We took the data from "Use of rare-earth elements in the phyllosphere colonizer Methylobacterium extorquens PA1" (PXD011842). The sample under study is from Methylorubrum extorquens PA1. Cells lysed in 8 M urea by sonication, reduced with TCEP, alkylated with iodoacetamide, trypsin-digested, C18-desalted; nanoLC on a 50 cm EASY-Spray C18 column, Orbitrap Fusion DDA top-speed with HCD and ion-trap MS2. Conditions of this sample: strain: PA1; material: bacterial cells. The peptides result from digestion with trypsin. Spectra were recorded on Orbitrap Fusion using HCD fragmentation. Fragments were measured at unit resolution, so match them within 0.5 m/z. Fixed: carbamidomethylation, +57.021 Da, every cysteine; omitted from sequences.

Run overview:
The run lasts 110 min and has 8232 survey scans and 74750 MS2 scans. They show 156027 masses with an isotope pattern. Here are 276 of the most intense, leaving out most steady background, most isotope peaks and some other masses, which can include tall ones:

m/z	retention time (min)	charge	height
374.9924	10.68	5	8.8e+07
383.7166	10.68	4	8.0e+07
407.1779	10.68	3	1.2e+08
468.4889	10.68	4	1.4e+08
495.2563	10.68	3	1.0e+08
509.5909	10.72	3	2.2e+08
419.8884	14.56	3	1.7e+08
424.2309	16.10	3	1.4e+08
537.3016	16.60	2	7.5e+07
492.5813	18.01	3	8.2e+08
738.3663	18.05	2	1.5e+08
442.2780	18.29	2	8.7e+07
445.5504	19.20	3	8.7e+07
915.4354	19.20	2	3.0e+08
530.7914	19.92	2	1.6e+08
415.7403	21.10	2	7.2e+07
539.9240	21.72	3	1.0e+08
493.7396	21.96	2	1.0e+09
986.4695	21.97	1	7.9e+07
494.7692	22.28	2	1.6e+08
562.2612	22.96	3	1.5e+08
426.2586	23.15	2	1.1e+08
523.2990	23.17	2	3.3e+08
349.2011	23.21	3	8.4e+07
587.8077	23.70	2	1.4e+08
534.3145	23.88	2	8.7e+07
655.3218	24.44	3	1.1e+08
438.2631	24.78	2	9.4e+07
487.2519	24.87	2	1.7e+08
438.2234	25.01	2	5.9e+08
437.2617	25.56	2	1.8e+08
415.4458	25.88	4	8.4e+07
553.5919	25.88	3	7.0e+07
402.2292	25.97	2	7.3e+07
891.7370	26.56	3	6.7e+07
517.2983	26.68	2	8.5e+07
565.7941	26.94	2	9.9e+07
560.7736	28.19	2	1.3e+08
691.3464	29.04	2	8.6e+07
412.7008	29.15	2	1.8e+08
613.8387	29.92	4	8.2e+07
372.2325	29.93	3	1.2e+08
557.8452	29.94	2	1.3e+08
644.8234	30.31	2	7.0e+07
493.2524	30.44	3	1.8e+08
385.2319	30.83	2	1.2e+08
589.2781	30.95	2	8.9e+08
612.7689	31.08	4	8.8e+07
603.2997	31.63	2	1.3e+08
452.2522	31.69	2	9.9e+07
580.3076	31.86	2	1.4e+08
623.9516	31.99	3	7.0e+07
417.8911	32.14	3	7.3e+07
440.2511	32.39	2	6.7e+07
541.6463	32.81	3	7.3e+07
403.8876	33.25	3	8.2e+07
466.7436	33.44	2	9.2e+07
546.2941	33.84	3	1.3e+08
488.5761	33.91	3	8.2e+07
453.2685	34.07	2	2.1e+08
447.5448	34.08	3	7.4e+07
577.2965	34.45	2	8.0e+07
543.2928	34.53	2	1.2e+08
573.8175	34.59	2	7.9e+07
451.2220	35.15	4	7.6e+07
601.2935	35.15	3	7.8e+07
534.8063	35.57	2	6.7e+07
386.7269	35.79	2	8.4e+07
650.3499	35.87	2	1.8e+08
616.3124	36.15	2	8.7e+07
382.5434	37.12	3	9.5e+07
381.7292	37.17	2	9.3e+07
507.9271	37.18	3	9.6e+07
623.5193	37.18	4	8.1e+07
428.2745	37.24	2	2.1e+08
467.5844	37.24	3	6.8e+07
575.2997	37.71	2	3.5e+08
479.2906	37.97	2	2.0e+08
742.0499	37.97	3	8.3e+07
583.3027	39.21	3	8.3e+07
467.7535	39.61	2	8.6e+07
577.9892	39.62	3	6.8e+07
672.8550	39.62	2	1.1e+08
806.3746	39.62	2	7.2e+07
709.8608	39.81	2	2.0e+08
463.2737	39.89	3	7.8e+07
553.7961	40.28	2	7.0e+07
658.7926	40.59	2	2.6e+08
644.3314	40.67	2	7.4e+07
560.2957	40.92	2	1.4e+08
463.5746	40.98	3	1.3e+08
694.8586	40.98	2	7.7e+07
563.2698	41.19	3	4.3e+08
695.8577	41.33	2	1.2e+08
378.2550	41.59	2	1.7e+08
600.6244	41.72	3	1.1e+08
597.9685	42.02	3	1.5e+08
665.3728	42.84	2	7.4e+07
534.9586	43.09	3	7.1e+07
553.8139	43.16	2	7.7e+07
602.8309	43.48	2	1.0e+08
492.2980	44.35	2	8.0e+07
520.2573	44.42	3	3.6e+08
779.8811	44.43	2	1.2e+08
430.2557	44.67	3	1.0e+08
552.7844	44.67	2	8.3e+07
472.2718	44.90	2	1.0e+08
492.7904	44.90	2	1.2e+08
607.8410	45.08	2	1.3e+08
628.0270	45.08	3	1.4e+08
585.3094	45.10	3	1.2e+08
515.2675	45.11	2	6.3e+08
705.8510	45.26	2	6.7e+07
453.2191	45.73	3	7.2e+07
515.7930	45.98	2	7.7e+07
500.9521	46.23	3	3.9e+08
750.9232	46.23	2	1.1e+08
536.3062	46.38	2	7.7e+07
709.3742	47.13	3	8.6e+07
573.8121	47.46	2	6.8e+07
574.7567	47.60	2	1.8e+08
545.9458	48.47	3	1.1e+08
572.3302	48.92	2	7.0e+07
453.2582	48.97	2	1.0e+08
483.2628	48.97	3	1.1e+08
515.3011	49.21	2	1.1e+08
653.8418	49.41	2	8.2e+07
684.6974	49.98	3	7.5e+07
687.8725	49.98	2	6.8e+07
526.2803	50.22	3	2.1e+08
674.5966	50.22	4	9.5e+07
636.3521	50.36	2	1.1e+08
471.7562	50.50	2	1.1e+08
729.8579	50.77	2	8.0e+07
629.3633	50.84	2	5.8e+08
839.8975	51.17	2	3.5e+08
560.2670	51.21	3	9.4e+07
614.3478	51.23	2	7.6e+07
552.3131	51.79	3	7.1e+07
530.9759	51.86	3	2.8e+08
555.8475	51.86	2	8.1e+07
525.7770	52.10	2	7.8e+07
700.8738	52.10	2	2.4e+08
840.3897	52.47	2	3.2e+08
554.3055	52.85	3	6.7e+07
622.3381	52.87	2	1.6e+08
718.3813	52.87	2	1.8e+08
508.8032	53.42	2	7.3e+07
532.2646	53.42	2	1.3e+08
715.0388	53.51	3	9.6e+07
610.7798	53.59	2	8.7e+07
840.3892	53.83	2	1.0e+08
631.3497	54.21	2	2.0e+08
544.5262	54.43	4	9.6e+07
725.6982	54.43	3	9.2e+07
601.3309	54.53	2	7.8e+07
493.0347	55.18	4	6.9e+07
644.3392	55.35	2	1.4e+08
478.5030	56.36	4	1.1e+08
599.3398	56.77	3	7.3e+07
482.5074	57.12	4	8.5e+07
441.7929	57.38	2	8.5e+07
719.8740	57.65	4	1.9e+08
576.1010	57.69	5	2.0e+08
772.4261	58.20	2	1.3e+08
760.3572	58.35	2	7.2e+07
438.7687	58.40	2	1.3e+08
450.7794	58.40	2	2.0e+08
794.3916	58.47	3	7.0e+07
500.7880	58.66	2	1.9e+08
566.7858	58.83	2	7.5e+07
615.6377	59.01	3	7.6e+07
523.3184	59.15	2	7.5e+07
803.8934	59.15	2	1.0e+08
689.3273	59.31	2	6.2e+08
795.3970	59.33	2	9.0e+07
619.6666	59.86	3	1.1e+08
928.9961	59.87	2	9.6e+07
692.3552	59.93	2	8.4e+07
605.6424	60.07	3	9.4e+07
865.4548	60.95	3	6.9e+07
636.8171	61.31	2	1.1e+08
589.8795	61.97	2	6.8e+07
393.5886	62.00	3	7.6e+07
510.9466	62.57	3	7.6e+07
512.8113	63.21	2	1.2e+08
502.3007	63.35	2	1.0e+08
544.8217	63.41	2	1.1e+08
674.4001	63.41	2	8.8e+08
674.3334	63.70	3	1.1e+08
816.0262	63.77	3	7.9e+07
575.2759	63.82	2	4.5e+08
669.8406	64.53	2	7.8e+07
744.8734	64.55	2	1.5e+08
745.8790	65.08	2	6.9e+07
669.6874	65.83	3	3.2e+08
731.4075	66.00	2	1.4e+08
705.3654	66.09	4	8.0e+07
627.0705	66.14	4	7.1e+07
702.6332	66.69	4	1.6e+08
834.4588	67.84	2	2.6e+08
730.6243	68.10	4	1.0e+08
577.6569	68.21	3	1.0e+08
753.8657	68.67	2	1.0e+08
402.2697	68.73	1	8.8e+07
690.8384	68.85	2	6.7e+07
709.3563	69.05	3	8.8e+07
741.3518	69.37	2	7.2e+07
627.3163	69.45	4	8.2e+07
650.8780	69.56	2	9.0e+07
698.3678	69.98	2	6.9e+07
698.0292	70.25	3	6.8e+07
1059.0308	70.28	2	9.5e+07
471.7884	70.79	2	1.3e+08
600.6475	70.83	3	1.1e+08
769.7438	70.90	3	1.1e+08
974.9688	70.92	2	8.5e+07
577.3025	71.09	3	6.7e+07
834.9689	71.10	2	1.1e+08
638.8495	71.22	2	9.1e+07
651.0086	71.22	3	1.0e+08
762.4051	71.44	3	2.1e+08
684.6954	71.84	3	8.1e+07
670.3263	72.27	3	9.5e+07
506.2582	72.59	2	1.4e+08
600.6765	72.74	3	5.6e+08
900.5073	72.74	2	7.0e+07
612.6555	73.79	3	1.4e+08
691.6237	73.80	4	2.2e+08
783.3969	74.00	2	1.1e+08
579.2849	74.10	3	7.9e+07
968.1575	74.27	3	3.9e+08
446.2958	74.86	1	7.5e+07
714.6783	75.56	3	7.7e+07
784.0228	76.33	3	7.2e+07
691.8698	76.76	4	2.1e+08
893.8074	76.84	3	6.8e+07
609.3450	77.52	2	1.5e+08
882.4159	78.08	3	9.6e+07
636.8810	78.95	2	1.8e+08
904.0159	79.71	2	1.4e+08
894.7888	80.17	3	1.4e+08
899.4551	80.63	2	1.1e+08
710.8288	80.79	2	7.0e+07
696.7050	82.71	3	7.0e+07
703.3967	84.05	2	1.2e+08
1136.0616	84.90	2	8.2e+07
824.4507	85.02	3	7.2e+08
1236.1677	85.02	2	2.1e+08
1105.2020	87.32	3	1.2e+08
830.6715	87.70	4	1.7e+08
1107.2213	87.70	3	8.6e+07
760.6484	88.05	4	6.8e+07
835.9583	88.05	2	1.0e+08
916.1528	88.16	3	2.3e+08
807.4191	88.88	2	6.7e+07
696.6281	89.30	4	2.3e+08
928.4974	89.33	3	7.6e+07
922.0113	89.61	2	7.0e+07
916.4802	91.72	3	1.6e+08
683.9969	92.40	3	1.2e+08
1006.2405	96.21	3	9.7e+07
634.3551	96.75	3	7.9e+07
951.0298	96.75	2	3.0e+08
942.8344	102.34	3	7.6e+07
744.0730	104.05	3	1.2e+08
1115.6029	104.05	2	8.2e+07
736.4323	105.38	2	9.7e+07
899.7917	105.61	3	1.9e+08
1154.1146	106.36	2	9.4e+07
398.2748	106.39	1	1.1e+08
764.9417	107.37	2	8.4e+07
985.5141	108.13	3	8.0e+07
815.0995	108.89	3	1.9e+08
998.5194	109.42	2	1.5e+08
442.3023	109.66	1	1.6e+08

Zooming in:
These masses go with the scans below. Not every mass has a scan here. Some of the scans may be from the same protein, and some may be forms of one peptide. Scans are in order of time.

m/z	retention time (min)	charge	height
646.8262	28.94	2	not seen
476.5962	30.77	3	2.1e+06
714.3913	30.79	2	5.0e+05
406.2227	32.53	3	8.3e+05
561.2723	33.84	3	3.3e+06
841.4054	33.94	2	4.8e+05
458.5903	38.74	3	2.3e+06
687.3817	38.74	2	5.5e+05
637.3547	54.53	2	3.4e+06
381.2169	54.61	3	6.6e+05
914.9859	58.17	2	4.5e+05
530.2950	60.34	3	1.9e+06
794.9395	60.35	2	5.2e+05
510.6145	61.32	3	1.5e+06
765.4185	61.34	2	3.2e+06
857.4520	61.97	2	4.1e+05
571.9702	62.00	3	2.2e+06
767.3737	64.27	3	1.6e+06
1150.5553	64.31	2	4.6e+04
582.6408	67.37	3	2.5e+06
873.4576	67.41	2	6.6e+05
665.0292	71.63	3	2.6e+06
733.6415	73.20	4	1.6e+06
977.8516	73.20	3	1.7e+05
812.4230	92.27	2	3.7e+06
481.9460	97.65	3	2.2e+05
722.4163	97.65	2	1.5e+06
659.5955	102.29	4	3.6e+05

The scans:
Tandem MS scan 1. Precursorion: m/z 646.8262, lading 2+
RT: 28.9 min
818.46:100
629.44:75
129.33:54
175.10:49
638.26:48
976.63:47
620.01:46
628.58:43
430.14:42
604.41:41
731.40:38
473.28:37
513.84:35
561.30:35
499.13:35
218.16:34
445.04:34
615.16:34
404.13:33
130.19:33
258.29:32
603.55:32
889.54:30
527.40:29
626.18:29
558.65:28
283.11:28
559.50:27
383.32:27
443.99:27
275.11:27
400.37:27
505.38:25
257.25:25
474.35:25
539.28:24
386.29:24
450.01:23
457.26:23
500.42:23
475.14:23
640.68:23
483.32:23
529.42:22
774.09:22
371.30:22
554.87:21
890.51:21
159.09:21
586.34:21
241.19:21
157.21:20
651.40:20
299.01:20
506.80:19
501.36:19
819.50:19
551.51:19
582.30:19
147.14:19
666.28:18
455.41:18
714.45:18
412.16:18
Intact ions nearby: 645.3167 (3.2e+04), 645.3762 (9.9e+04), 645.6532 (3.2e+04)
Putative peptide: ASGTSASGLSEAVR
Match confidence: near certain, 99%
Peak annotations:
159.09 b2
175.10 y1
404.13 b5
457.26 y4-NH3 or b6-H2O
539.28 y11^2
561.30 y5
731.40 y7
818.46 y8
819.50 y8 M+1
889.54 y9
890.51 y9 M+1
976.63 y10

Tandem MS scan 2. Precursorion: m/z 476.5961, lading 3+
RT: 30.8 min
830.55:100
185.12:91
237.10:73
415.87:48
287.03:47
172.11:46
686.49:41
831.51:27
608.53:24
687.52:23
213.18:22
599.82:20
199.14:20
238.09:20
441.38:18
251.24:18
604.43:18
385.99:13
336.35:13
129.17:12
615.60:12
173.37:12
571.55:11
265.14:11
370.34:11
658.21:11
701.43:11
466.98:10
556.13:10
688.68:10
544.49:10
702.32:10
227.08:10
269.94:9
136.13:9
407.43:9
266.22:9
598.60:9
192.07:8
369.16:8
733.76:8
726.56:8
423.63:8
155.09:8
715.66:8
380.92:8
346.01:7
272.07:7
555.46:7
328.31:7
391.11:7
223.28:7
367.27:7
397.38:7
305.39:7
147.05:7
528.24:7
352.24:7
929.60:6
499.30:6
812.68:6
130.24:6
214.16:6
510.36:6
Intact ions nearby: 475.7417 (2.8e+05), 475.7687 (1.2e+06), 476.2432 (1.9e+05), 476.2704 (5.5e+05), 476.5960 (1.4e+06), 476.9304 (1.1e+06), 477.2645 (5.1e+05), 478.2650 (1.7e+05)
Putative peptide: IVNGDVPESLKEK
Match confidence: near certain, 99%
Peak annotations:
129.17 y1-H2O
147.05 y1
185.12 a2
213.18 b2
415.87 y7^2
499.30 b5
604.43 y5
608.53 y11^2
658.21 y12^2
830.55 y7
831.51 y7 M+1
929.60 y8

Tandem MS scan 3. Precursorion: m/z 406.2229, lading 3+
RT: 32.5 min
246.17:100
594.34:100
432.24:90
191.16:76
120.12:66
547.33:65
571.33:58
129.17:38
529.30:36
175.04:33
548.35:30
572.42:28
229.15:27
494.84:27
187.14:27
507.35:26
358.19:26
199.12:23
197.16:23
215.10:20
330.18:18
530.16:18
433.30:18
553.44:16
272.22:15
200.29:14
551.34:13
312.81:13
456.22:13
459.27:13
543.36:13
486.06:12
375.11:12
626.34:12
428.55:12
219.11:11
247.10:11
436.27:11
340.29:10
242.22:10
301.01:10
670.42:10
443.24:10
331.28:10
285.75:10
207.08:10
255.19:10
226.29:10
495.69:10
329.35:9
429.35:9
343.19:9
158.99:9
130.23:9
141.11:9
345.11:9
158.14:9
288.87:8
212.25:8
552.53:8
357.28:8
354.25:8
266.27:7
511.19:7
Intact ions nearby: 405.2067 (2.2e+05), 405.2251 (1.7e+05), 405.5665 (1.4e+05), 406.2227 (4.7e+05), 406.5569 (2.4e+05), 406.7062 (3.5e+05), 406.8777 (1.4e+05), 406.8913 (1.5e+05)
Putative peptide: KITLDVDGEAR
Match confidence: near certain, 99%
Peak annotations:
158.14 y1-NH3
175.04 y1
229.15 y2-NH3 or b4^2
242.22 b2
246.17 y2
343.19 b3
357.28 y3-H2O
358.19 y3-NH3
432.24 y4
433.30 y4 M+1
547.33 y5
548.35 y5 M+1
571.33 b5
572.42 b5 M+1
670.42 b6

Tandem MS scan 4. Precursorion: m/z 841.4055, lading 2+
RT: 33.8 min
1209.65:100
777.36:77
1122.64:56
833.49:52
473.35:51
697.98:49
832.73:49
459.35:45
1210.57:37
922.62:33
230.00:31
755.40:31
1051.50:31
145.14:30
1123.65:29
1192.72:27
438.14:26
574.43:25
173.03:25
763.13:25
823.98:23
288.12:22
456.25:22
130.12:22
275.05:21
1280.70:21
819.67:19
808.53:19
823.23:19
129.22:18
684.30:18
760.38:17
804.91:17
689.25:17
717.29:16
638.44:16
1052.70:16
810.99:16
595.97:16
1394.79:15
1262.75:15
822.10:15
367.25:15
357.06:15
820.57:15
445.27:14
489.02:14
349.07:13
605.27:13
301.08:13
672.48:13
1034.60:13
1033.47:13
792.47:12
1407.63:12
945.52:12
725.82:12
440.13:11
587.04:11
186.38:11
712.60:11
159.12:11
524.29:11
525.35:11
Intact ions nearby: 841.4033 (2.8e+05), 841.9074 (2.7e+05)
Putative peptide: TADNASAENAYDALKK
Match confidence: near certain, 99%
Peak annotations:
129.22 y1-H2O
130.12 y1-NH3
145.14 a2
173.03 b2
275.05 y2
288.12 b3
445.27 a5
456.25 b5-NH3
459.35 y4
473.35 b5
574.43 y5
605.27 y11^2
697.98 y13^2
755.40 y14^2
760.38 b8
808.53 y7
832.73 precursor-H2O^2
922.62 y8
945.52 b10
1033.47 y9-H2O
1034.60 y9-NH3
1051.50 y9
1052.70 y9 M+1
1122.64 y10
1123.65 y10 M+1
1209.65 y11
1210.57 y11 M+1
1262.75 y12-H2O
1280.70 y12
1394.79 y13
1407.63 b14

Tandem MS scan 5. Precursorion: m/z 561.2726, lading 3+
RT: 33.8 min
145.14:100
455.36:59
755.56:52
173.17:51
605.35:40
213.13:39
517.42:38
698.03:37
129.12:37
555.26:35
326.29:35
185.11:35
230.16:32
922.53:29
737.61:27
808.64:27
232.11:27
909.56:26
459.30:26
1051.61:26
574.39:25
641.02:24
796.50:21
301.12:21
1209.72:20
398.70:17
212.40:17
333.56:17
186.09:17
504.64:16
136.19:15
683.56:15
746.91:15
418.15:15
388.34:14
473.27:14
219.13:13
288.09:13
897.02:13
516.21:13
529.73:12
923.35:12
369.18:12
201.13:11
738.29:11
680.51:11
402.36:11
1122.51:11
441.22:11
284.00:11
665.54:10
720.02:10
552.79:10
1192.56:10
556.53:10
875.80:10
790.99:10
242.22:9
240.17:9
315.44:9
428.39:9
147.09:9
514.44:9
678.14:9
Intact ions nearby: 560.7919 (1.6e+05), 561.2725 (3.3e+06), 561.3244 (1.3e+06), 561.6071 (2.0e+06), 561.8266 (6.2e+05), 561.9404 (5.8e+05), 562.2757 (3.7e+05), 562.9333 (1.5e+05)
Same neutral mass as scan 4, at another charge and at about the same time. The peaks in common include that scan's y7, y8, y9, y10, y11, y11^2, y13^2 and y14^2.
Putative peptide: TADNASAENAYDALKK
Match confidence: near certain, 99%
Peak annotations:
129.12 y1-H2O
136.19 immonium Y
145.14 a2
147.09 y1
173.17 b2
230.16 y4^2
288.09 b3
388.34 y3
402.36 b4
459.30 y4
473.27 b5
517.42 y9-H2O^2
574.39 y5
605.35 y11^2
641.02 y12^2
698.03 y13^2
737.61 y6
755.56 y14^2
790.99 y15^2
808.64 y7
922.53 y8
923.35 y8 M+1
1051.61 y9
1122.51 y10
1209.72 y11

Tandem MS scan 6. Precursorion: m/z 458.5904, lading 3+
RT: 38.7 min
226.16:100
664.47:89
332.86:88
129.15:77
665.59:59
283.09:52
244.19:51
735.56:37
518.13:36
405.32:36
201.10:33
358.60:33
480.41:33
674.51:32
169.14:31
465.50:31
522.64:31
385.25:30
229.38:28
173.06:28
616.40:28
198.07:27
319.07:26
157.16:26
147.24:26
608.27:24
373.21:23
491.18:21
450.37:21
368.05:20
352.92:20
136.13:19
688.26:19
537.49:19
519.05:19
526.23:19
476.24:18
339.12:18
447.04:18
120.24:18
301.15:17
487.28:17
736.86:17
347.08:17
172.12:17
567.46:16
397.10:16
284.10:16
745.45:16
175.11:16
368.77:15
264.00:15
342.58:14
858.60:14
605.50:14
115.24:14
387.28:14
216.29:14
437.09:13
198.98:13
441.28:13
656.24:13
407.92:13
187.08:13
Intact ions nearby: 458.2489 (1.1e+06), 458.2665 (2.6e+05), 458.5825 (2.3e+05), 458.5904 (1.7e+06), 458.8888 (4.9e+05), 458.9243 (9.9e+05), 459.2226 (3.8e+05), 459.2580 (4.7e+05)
Putative peptide: EGNPQLAPGHLLK
Match confidence: near certain, 99%
Peak annotations:
129.15 y1-H2O
147.24 y1
169.14 b2-H2O
187.08 b2
301.15 b3
332.86 y6^2
373.21 y3
526.23 b5
537.49 y10^2
567.46 y5
664.47 y6
735.56 y7

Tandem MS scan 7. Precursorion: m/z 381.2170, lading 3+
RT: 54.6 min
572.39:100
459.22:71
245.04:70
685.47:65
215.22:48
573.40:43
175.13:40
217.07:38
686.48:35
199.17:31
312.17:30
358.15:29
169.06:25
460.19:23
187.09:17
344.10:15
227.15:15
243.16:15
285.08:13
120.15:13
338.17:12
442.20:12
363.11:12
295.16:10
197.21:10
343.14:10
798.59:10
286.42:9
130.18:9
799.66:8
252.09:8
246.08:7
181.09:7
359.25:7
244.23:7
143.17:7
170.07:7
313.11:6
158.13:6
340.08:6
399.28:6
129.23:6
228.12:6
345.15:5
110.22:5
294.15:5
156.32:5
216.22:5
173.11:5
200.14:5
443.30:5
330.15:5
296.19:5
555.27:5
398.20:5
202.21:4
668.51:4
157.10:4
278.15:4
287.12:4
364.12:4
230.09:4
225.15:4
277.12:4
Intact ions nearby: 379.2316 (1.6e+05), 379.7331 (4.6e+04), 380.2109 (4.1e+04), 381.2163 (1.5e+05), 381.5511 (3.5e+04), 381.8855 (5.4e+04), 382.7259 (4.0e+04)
Putative peptide: VDEIILFHR
Match confidence: near certain, 99%
Peak annotations:
110.22 immonium H
120.15 immonium F
158.13 y1-NH3
175.13 y1
187.09 a2
215.22 b2
230.09 y3^2
294.15 y2-H2O
295.16 y2-NH3
312.17 y2
343.14 y5^2
344.10 b3
442.20 y3-NH3
443.30 y3-NH3 M+1
459.22 y3
460.19 y3 M+1
555.27 y4-NH3
572.39 y4
573.40 y4 M+1
685.47 y5
686.48 y5 M+1
798.59 y6

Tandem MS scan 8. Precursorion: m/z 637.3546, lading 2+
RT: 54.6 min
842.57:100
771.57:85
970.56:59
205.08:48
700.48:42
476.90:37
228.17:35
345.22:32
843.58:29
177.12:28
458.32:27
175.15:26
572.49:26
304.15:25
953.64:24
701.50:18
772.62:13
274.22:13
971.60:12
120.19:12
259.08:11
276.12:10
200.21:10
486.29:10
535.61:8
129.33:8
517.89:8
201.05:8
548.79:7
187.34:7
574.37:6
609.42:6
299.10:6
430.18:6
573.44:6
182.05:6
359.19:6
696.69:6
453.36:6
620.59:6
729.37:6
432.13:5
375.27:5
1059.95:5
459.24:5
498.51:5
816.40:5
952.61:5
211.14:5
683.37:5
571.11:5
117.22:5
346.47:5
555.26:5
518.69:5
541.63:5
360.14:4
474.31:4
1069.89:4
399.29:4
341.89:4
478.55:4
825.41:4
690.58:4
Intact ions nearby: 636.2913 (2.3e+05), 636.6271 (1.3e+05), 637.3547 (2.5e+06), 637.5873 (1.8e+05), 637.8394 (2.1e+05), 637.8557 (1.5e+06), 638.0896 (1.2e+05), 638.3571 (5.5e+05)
Putative peptide: GFVQAAQNLAVR
Match confidence: near certain, 99%
Peak annotations:
120.19 immonium F
175.15 y1
177.12 a2
205.08 b2
274.22 y2
276.12 a3
304.15 b3
345.22 y3
432.13 b4
458.32 y4
459.24 y4 M+1
486.29 b5-NH3
535.61 y10^2
555.26 y5-NH3
572.49 y5
573.44 y5 M+1
574.37 b6
683.37 y6-NH3
700.48 y6
701.50 y6 M+1
771.57 y7
772.62 y7 M+1
816.40 b8
825.41 y8-NH3
842.57 y8
843.58 y8 M+1
953.64 y9-NH3
970.56 y9
971.60 y9 M+1

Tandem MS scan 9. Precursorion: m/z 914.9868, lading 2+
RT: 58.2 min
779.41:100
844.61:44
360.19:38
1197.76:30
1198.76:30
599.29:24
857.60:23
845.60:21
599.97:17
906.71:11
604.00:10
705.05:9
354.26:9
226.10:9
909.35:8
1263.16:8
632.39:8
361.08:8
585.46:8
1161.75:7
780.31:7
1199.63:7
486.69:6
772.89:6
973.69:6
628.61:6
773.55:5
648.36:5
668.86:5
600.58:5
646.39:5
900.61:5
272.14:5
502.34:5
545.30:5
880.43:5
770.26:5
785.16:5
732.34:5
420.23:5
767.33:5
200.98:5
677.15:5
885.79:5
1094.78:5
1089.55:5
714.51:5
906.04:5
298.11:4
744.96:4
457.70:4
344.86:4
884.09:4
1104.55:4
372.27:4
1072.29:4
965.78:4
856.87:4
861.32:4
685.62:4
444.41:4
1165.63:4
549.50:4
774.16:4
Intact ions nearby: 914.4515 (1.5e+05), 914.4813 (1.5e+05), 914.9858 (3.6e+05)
Putative peptide: unidentified

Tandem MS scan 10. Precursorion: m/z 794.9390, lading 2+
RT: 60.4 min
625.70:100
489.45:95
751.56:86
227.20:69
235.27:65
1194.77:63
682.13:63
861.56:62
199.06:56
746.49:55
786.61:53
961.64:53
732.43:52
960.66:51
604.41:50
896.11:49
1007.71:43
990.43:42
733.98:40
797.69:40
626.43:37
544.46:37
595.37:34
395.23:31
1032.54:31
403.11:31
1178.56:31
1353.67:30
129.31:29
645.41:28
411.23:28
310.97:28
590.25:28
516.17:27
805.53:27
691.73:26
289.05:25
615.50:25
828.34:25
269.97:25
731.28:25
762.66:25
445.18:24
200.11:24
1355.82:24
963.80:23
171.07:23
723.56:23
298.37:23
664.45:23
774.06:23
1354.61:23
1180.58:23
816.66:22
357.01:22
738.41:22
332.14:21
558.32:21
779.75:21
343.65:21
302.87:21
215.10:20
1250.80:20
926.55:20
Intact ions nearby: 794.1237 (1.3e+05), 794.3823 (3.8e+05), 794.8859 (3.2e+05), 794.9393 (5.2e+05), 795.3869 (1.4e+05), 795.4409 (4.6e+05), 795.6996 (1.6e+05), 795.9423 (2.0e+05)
Putative peptide: LLLAFAVEKDGEAGR
Match confidence: near certain, 99%
Peak annotations:
199.06 a2
227.20 b2
411.23 b4
489.45 y5
558.32 b5
590.25 y11^2
604.41 y6
625.70 y12^2
682.13 y13^2
732.43 y7
738.41 y14^2
861.56 y8
960.66 y9
1178.56 y11

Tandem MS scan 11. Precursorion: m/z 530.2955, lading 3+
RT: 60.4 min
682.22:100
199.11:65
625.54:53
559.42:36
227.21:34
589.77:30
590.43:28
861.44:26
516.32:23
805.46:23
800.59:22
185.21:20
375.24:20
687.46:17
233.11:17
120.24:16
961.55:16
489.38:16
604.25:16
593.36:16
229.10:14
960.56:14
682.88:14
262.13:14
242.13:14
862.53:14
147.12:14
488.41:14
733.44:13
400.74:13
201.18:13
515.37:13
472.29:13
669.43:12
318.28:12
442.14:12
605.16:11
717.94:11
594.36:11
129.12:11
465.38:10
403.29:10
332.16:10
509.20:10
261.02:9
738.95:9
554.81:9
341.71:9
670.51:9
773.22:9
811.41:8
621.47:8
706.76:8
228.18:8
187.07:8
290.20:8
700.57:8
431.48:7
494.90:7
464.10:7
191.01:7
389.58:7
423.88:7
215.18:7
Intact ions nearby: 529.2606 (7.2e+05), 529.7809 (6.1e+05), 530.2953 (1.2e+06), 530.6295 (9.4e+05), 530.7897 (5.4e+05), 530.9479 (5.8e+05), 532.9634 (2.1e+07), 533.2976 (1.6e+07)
Same neutral mass as scan 10, in a different charge state and at about the same time. Shared peaks include scan 10's b2, y5, y6, y8, y9, y11^2, y12^2 and y13^2.
Putative peptide: LLLAFAVEKDGEAGR
Match confidence: near certain, 99%
Peak annotations:
120.24 immonium F
199.11 a2
215.18 y2-NH3
227.21 b2
431.48 y8^2
489.38 y5
516.32 y10^2
589.77 y11^2
604.25 y6
625.54 y12^2
682.22 y13^2
861.44 y8
862.53 y8 M+1
960.56 y9

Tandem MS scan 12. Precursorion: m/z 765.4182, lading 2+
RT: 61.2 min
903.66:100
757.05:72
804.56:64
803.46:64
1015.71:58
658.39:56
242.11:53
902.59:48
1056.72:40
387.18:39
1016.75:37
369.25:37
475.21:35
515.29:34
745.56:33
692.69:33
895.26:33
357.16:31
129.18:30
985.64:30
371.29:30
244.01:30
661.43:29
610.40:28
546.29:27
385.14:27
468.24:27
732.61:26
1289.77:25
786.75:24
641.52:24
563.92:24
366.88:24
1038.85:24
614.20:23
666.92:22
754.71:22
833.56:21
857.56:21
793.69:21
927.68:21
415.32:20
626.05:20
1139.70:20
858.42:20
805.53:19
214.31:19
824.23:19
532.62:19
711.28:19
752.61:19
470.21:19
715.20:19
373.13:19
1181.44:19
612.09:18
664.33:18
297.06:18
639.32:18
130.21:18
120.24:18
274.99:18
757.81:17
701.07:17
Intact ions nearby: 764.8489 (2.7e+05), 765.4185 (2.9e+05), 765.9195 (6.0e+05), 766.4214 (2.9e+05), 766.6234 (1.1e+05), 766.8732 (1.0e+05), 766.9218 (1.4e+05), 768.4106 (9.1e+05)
Putative peptide: IQDSALVAAATLSNR
Match confidence: near certain, 99%
Peak annotations:
242.11 b2
357.16 b3
366.88 y7^2
515.29 b5
610.40 b6-H2O
661.43 y6
803.46 y8
902.59 y9
1015.71 y10
1016.75 y10 M+1

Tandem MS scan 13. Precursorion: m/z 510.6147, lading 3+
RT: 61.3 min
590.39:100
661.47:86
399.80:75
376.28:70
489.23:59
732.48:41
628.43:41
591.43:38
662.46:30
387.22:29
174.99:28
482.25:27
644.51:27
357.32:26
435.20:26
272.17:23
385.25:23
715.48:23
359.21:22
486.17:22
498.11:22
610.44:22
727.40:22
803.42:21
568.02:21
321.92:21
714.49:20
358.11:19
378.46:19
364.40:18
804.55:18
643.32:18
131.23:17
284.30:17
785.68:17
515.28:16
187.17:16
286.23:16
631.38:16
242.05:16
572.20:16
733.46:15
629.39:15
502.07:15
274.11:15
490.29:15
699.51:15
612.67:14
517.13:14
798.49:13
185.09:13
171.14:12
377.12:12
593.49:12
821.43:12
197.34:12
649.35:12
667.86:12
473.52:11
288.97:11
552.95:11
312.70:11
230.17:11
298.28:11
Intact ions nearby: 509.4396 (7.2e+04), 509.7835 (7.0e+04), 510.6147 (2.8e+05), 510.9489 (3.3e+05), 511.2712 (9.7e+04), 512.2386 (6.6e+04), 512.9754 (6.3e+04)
The same neutral mass as scan 12, in a different charge state and at about the same time. Shared peaks include scan 12's b3, b5, y6 and y8.
Putative peptide: IQDSALVAAATLSNR
Match confidence: near certain, 99%
Peak annotations:
272.17 y2-NH3
357.32 b3
359.21 y3-NH3
364.40 b7^2
376.28 y3
377.12 y3 M+1
399.80 b8^2
489.23 y4
490.29 y4 M+1
515.28 b5
590.39 y5
591.43 y5 M+1
628.43 b6
629.39 b6 M+1
661.47 y6
662.46 y6 M+1
727.40 b7
732.48 y7
733.46 y7 M+1
798.49 b8
803.42 y8

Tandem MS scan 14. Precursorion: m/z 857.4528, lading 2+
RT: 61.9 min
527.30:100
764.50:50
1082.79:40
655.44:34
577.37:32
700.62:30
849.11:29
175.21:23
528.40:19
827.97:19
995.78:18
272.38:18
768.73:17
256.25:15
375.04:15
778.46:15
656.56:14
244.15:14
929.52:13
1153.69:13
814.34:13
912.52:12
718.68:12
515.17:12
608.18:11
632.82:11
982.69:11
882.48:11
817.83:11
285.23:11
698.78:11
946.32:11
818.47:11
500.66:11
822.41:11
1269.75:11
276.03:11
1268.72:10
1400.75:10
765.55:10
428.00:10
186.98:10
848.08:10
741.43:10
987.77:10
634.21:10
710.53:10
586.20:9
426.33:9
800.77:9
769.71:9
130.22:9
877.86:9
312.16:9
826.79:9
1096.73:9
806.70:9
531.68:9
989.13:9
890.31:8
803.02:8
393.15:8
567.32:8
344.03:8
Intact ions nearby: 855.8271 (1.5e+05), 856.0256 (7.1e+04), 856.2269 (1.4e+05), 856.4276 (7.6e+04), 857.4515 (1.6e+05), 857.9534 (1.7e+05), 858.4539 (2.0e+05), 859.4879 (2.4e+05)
Putative peptide: ADGAMDASNLLKPALAR
Match confidence: near certain, 99%
Peak annotations:
175.21 y1
186.98 b2
244.15 b3
527.30 y5
528.40 y5 M+1
577.37 y11^2
655.44 y6
656.56 y6 M+1
700.62 y13^2
764.50 y15^2
768.73 y7
769.71 y7 M+1
929.52 b10-NH3
946.32 b10
995.78 y9
1082.79 y10
1153.69 y11
1268.72 y12

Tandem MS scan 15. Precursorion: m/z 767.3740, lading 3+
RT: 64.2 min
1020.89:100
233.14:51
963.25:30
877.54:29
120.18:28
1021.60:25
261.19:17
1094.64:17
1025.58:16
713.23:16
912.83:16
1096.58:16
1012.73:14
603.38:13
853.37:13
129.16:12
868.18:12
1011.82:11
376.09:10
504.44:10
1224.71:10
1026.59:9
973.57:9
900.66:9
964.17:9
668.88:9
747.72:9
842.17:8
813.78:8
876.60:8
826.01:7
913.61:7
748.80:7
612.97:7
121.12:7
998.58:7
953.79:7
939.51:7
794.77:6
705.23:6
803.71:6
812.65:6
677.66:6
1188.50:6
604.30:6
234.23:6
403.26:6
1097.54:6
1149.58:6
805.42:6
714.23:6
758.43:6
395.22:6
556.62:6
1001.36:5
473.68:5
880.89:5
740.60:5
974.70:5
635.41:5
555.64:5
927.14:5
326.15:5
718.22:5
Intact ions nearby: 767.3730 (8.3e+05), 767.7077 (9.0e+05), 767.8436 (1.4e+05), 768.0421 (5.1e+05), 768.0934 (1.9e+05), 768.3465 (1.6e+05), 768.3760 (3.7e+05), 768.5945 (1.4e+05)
Putative peptide: LFDTAEQAAEKAGDSYVTVER
Match confidence: near certain, 99%
Peak annotations:
120.18 immonium F
233.14 a2
261.19 b2
376.09 b3
403.26 y3
504.44 y4
603.38 y5
604.30 y5 M+1
612.97 y11^2
677.66 y12^2
713.23 y13^2
805.42 b7
812.65 y15^2
853.37 y7
868.18 y16-H2O^2
876.60 b8
912.83 y17^2
963.25 y18^2
1020.89 y19^2
1025.58 y9
1026.59 y9 M+1
1096.58 y10
1097.54 y10 M+1
1224.71 y11

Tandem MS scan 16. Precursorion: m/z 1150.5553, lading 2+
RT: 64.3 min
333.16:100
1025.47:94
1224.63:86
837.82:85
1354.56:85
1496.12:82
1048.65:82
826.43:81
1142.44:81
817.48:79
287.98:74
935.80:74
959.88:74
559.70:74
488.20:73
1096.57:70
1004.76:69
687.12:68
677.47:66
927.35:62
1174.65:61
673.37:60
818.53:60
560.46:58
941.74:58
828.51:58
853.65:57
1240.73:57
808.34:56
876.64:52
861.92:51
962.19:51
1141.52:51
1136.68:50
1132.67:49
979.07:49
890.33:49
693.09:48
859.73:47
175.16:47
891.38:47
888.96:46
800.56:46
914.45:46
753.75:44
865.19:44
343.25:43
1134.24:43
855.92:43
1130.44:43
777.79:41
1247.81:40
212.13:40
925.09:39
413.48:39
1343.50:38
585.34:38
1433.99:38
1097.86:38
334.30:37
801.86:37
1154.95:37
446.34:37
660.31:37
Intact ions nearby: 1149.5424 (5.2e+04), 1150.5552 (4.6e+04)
The same neutral mass as scan 15, in a different charge state and at about the same time. The peaks in common include that scan's b8, y7, y9, y10 and y11.
Putative peptide: LFDTAEQAAEKAGDSYVTVER
Match confidence: very likely, 90%
Peak annotations:
175.16 y1
677.47 b6 or y12^2
853.65 y7
876.64 b8
1025.47 y9
1096.57 y10
1141.52 precursor-H2O^2
1224.63 y11

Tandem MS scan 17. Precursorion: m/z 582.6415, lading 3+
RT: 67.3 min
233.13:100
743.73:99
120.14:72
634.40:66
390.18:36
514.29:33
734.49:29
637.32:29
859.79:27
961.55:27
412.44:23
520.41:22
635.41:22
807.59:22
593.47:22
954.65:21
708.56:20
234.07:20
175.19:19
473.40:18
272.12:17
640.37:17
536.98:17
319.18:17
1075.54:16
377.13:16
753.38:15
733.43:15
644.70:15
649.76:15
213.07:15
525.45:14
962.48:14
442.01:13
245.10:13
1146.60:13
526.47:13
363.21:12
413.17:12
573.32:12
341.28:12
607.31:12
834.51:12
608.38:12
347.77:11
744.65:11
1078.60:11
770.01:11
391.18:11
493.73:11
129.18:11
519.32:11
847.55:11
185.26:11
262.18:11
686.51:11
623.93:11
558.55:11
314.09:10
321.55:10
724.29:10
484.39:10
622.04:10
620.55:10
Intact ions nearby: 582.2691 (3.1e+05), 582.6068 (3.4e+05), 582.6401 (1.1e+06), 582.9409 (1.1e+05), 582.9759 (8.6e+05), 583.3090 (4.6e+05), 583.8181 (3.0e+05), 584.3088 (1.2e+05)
Putative peptide: FLPDKAIDLVDEAGSR
Match confidence: near certain, 99%
Peak annotations:
120.14 immonium F
175.19 y1
233.13 a2
262.18 y2
319.18 y3
390.18 y4
391.18 y4 M+1
442.01 b8-H2O^2
473.40 b4
519.32 y5
573.32 y11^2 or a5
634.40 y6
635.41 y6 M+1
637.32 y12^2
733.43 y7
743.73 y14^2
961.55 y9
962.48 y9 M+1

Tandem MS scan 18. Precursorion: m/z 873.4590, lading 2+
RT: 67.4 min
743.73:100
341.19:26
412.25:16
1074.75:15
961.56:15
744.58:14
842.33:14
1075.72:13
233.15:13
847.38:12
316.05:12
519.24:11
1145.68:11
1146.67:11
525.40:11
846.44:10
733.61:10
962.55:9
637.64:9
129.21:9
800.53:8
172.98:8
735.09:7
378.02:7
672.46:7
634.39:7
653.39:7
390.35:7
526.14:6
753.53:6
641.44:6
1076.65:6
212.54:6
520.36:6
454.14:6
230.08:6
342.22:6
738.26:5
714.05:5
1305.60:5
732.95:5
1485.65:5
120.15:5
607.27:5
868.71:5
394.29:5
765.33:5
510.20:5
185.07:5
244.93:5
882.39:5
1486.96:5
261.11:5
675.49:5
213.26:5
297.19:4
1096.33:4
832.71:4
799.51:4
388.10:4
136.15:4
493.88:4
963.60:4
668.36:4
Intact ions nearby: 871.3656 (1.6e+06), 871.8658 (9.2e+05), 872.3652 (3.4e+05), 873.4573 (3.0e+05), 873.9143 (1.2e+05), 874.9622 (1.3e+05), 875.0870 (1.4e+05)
Same neutral mass as scan 17, in a different charge state and at about the same time. Shared peaks include scan 17's y4, y5, y6, y7, y9, y12^2 and y14^2.
Putative peptide: FLPDKAIDLVDEAGSR
Match confidence: near certain, 99%
Peak annotations:
233.15 a2
261.11 b2
390.35 y4
519.24 y5
634.39 y6
637.64 y12^2
672.46 b6
733.61 y7
743.73 y14^2
846.44 y8
961.56 y9
962.55 y9 M+1
1074.75 y10
1075.72 y10 M+1
1145.68 y11

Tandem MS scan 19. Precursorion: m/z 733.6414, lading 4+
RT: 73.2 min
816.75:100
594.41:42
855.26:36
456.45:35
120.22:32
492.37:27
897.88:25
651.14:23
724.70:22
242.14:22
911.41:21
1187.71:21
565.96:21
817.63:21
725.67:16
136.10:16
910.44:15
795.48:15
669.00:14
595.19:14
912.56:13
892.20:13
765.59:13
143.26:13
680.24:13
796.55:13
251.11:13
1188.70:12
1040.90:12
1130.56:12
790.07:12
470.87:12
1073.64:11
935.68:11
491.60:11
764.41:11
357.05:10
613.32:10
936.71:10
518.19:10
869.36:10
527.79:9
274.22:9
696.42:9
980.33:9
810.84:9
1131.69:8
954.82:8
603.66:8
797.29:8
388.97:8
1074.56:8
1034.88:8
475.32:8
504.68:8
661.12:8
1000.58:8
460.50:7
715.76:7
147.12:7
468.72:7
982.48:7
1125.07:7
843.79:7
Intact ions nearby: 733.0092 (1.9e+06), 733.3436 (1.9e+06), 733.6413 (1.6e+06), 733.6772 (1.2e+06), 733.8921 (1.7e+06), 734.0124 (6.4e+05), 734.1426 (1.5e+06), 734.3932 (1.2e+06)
Putative peptide: AGLQDPNRPIGSFMFLGPTGVGKTELTK
Match confidence: near certain, 99%
Peak annotations:
120.22 immonium F
147.12 y1
242.14 b3
388.97 y7^2
475.32 b9^2
565.96 y11^2
594.41 y12^2
651.14 y13^2
696.42 b7
724.70 y14^2
790.07 y15^2
816.75 b15^2 or y23^3
935.68 y18^2
1000.58 b19^2
1040.90 y20^2
1130.56 y11
1131.69 y11 M+1
1187.71 y12
1188.70 y12 M+1

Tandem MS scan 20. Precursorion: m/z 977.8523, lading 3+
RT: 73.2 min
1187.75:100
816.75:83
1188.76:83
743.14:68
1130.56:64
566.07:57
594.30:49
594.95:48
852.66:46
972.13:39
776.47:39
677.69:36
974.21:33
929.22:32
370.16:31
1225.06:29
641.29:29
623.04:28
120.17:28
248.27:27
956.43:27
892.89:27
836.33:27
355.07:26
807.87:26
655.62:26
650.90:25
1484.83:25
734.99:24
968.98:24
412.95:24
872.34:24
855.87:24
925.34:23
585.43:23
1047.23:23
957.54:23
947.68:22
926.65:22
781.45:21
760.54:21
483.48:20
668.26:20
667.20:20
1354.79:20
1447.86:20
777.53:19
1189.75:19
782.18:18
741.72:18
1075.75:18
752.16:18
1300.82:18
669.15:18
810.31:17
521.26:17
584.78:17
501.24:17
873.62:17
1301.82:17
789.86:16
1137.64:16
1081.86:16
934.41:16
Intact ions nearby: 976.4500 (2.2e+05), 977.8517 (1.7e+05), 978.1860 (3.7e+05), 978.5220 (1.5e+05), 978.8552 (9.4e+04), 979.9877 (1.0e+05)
The same neutral mass as scan 19, at another charge and at about the same time. Shared peaks include that scan's y11, y11^2, y12, y12^2, y13^2 and y15^2.
Putative peptide: AGLQDPNRPIGSFMFLGPTGVGKTELTK
Match confidence: very likely, 90%
Peak annotations:
120.17 immonium F
248.27 y2
370.16 b4
483.48 y14^3
566.07 y11^2
594.30 y12^2
650.90 y13^2
677.69 b13^2
743.14 b14^2
776.47 y7
777.53 y7 M+1
789.86 y15^2
816.75 b15^2 or y23^3
852.66 b8
926.65 y18-H2O^2
972.13 precursor-H2O^3
1130.56 y11
1187.75 y12
1188.76 y12 M+1
1300.82 y13
1301.82 y13 M+1
1447.86 y14
1484.83 b14

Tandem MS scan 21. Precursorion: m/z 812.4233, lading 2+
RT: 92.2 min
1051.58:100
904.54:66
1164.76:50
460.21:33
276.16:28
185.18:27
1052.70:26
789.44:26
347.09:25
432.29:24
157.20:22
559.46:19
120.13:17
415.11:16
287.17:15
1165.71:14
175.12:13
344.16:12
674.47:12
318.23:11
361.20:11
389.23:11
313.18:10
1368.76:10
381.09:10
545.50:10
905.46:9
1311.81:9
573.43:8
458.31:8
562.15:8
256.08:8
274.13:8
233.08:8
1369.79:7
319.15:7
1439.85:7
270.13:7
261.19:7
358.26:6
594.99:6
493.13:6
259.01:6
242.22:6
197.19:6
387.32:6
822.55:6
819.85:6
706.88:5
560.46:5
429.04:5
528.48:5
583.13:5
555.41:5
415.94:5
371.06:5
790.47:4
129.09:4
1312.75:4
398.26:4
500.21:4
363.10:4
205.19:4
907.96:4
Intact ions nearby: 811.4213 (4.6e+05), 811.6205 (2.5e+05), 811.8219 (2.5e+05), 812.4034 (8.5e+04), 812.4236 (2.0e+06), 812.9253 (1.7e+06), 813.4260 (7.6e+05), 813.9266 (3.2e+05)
Putative peptide: ALAGFLFDDDTALVR
Match confidence: near certain, 99%
Peak annotations:
120.13 immonium F
157.20 a2 or y1-H2O
175.12 y1
185.18 b2
274.13 y2
313.18 b4
387.32 y3
432.29 a5
458.31 y4
460.21 b5
545.50 a6
555.41 b6-H2O
559.46 y5
560.46 y5 M+1
573.43 b6
674.47 y6
789.44 y7
790.47 y7 M+1
904.54 y8
905.46 y8 M+1
1051.58 y9
1052.70 y9 M+1
1164.76 y10
1165.71 y10 M+1
1311.81 y11
1312.75 y11 M+1
1368.76 y12
1369.79 y12 M+1
1439.85 y13

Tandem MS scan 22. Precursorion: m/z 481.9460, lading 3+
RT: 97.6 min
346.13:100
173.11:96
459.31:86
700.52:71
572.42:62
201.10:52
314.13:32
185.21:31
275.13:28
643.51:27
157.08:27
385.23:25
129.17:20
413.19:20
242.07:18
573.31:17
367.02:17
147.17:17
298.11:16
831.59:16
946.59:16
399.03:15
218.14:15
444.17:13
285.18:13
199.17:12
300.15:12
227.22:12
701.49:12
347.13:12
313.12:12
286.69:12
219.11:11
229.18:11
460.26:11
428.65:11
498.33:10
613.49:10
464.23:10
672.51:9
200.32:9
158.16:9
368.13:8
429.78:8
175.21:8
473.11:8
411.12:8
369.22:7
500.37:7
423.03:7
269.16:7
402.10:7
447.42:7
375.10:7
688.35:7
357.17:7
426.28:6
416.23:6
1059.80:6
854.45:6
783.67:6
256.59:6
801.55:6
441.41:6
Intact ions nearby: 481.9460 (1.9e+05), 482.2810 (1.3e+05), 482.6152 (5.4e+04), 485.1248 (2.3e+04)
Putative peptide: SLLALDMGALIAGAK
Match confidence: near certain, 99%
Peak annotations:
129.17 y1-H2O
147.17 y1
173.11 a2
201.10 b2
218.14 y2
275.13 y3
286.69 y6^2
314.13 b3
346.13 y4
357.17 a4
385.23 b4
416.23 y9^2
441.41 y5-H2O
459.31 y5
460.26 y5 M+1
498.33 b5
572.42 y6
573.31 y6 M+1
613.49 b6 or y13-H2O^2
643.51 y7
700.52 y8
701.49 y8 M+1
801.55 b8
831.59 y9
854.45 b9-H2O
946.59 y10
1059.80 y11

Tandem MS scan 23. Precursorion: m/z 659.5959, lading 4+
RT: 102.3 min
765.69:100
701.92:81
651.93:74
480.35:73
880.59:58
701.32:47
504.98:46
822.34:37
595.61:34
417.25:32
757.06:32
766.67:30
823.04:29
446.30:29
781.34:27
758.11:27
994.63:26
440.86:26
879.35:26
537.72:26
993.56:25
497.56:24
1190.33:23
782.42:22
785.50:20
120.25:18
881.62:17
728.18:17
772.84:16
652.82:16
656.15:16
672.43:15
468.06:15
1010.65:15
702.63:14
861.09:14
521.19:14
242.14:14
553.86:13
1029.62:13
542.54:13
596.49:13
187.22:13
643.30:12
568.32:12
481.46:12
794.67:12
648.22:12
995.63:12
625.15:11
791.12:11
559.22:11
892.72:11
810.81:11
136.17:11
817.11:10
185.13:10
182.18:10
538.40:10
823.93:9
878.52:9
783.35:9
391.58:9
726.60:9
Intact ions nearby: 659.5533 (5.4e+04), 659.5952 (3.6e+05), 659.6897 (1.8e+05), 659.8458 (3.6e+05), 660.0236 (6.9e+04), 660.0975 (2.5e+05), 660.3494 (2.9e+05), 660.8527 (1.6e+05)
Putative peptide: AHPDVFNVLLQVLDDGRLTDGQGR
Match confidence: very likely, 90%
Peak annotations:
120.25 immonium F
417.25 y4
440.86 b8^2
468.06 y13^3
480.35 y9^2
497.56 b9^2
553.86 b10^2
595.61 y11^2
651.93 y12^2
701.32 y13^2
765.69 y14^2
781.34 b7
822.34 y15^2
878.52 y16^2
880.59 b8
881.62 b8 M+1
993.56 b9

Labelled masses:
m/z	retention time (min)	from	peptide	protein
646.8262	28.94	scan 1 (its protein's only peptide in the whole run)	ASGTSASGLSEAVR	LysR family transcriptional regulator (A0A1S1P3P4) (rests on one peptide)
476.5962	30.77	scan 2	IVNGDVPESLKEK	clpB
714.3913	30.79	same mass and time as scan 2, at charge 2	IVNGDVPESLKEK	clpB
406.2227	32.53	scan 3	KITLDVDGEAR	clpB
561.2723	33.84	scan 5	TADNASAENAYDALKK	clpB
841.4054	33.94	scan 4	TADNASAENAYDALKK	clpB
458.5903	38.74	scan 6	EGNPQLAPGHLLK	clpB
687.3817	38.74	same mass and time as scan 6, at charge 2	EGNPQLAPGHLLK	clpB
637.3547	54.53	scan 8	GFVQAAQNLAVR	clpB
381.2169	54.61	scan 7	VDEIILFHR	clpB
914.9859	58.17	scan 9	unknown	-
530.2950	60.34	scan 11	LLLAFAVEKDGEAGR	clpB
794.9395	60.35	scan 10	LLLAFAVEKDGEAGR	clpB
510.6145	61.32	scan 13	IQDSALVAAATLSNR	clpB
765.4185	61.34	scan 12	IQDSALVAAATLSNR	clpB
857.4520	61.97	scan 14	ADGAMDASNLLKPALAR	clpB
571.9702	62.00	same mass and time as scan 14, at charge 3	ADGAMDASNLLKPALAR	clpB
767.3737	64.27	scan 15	LFDTAEQAAEKAGDSYVTVER	clpB
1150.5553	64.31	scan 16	LFDTAEQAAEKAGDSYVTVER	clpB
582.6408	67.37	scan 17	FLPDKAIDLVDEAGSR	clpB
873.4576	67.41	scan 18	FLPDKAIDLVDEAGSR	clpB
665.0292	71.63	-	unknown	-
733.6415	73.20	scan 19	AGLQDPNRPIGSFMFLGPTGVGKTELTK	clpB
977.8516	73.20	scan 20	AGLQDPNRPIGSFMFLGPTGVGKTELTK	clpB
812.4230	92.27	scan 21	ALAGFLFDDDTALVR	clpB
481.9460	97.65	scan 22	SLLALDMGALIAGAK	clpB
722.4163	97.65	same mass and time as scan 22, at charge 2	SLLALDMGALIAGAK	clpB
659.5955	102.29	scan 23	AHPDVFNVLLQVLDDGRLTDGQGR	clpB

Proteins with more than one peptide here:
- Scans 2, 3, 4, 5, 6, 7, 8, 10, 11, 12, 13, 14, 15, 16, 17, 18, 19, 20, 21, 22 and 23: 15 peptides of Chaperone protein ClpB (clpB, B7L2I0, Methylorubrum extorquens). These scans cover residues 12-36, 90-125, 149-164, 224-251, 290-306, 366-380, 386-401, 593-635, 686-709, 761-769 and 794-804 of its 874 residues.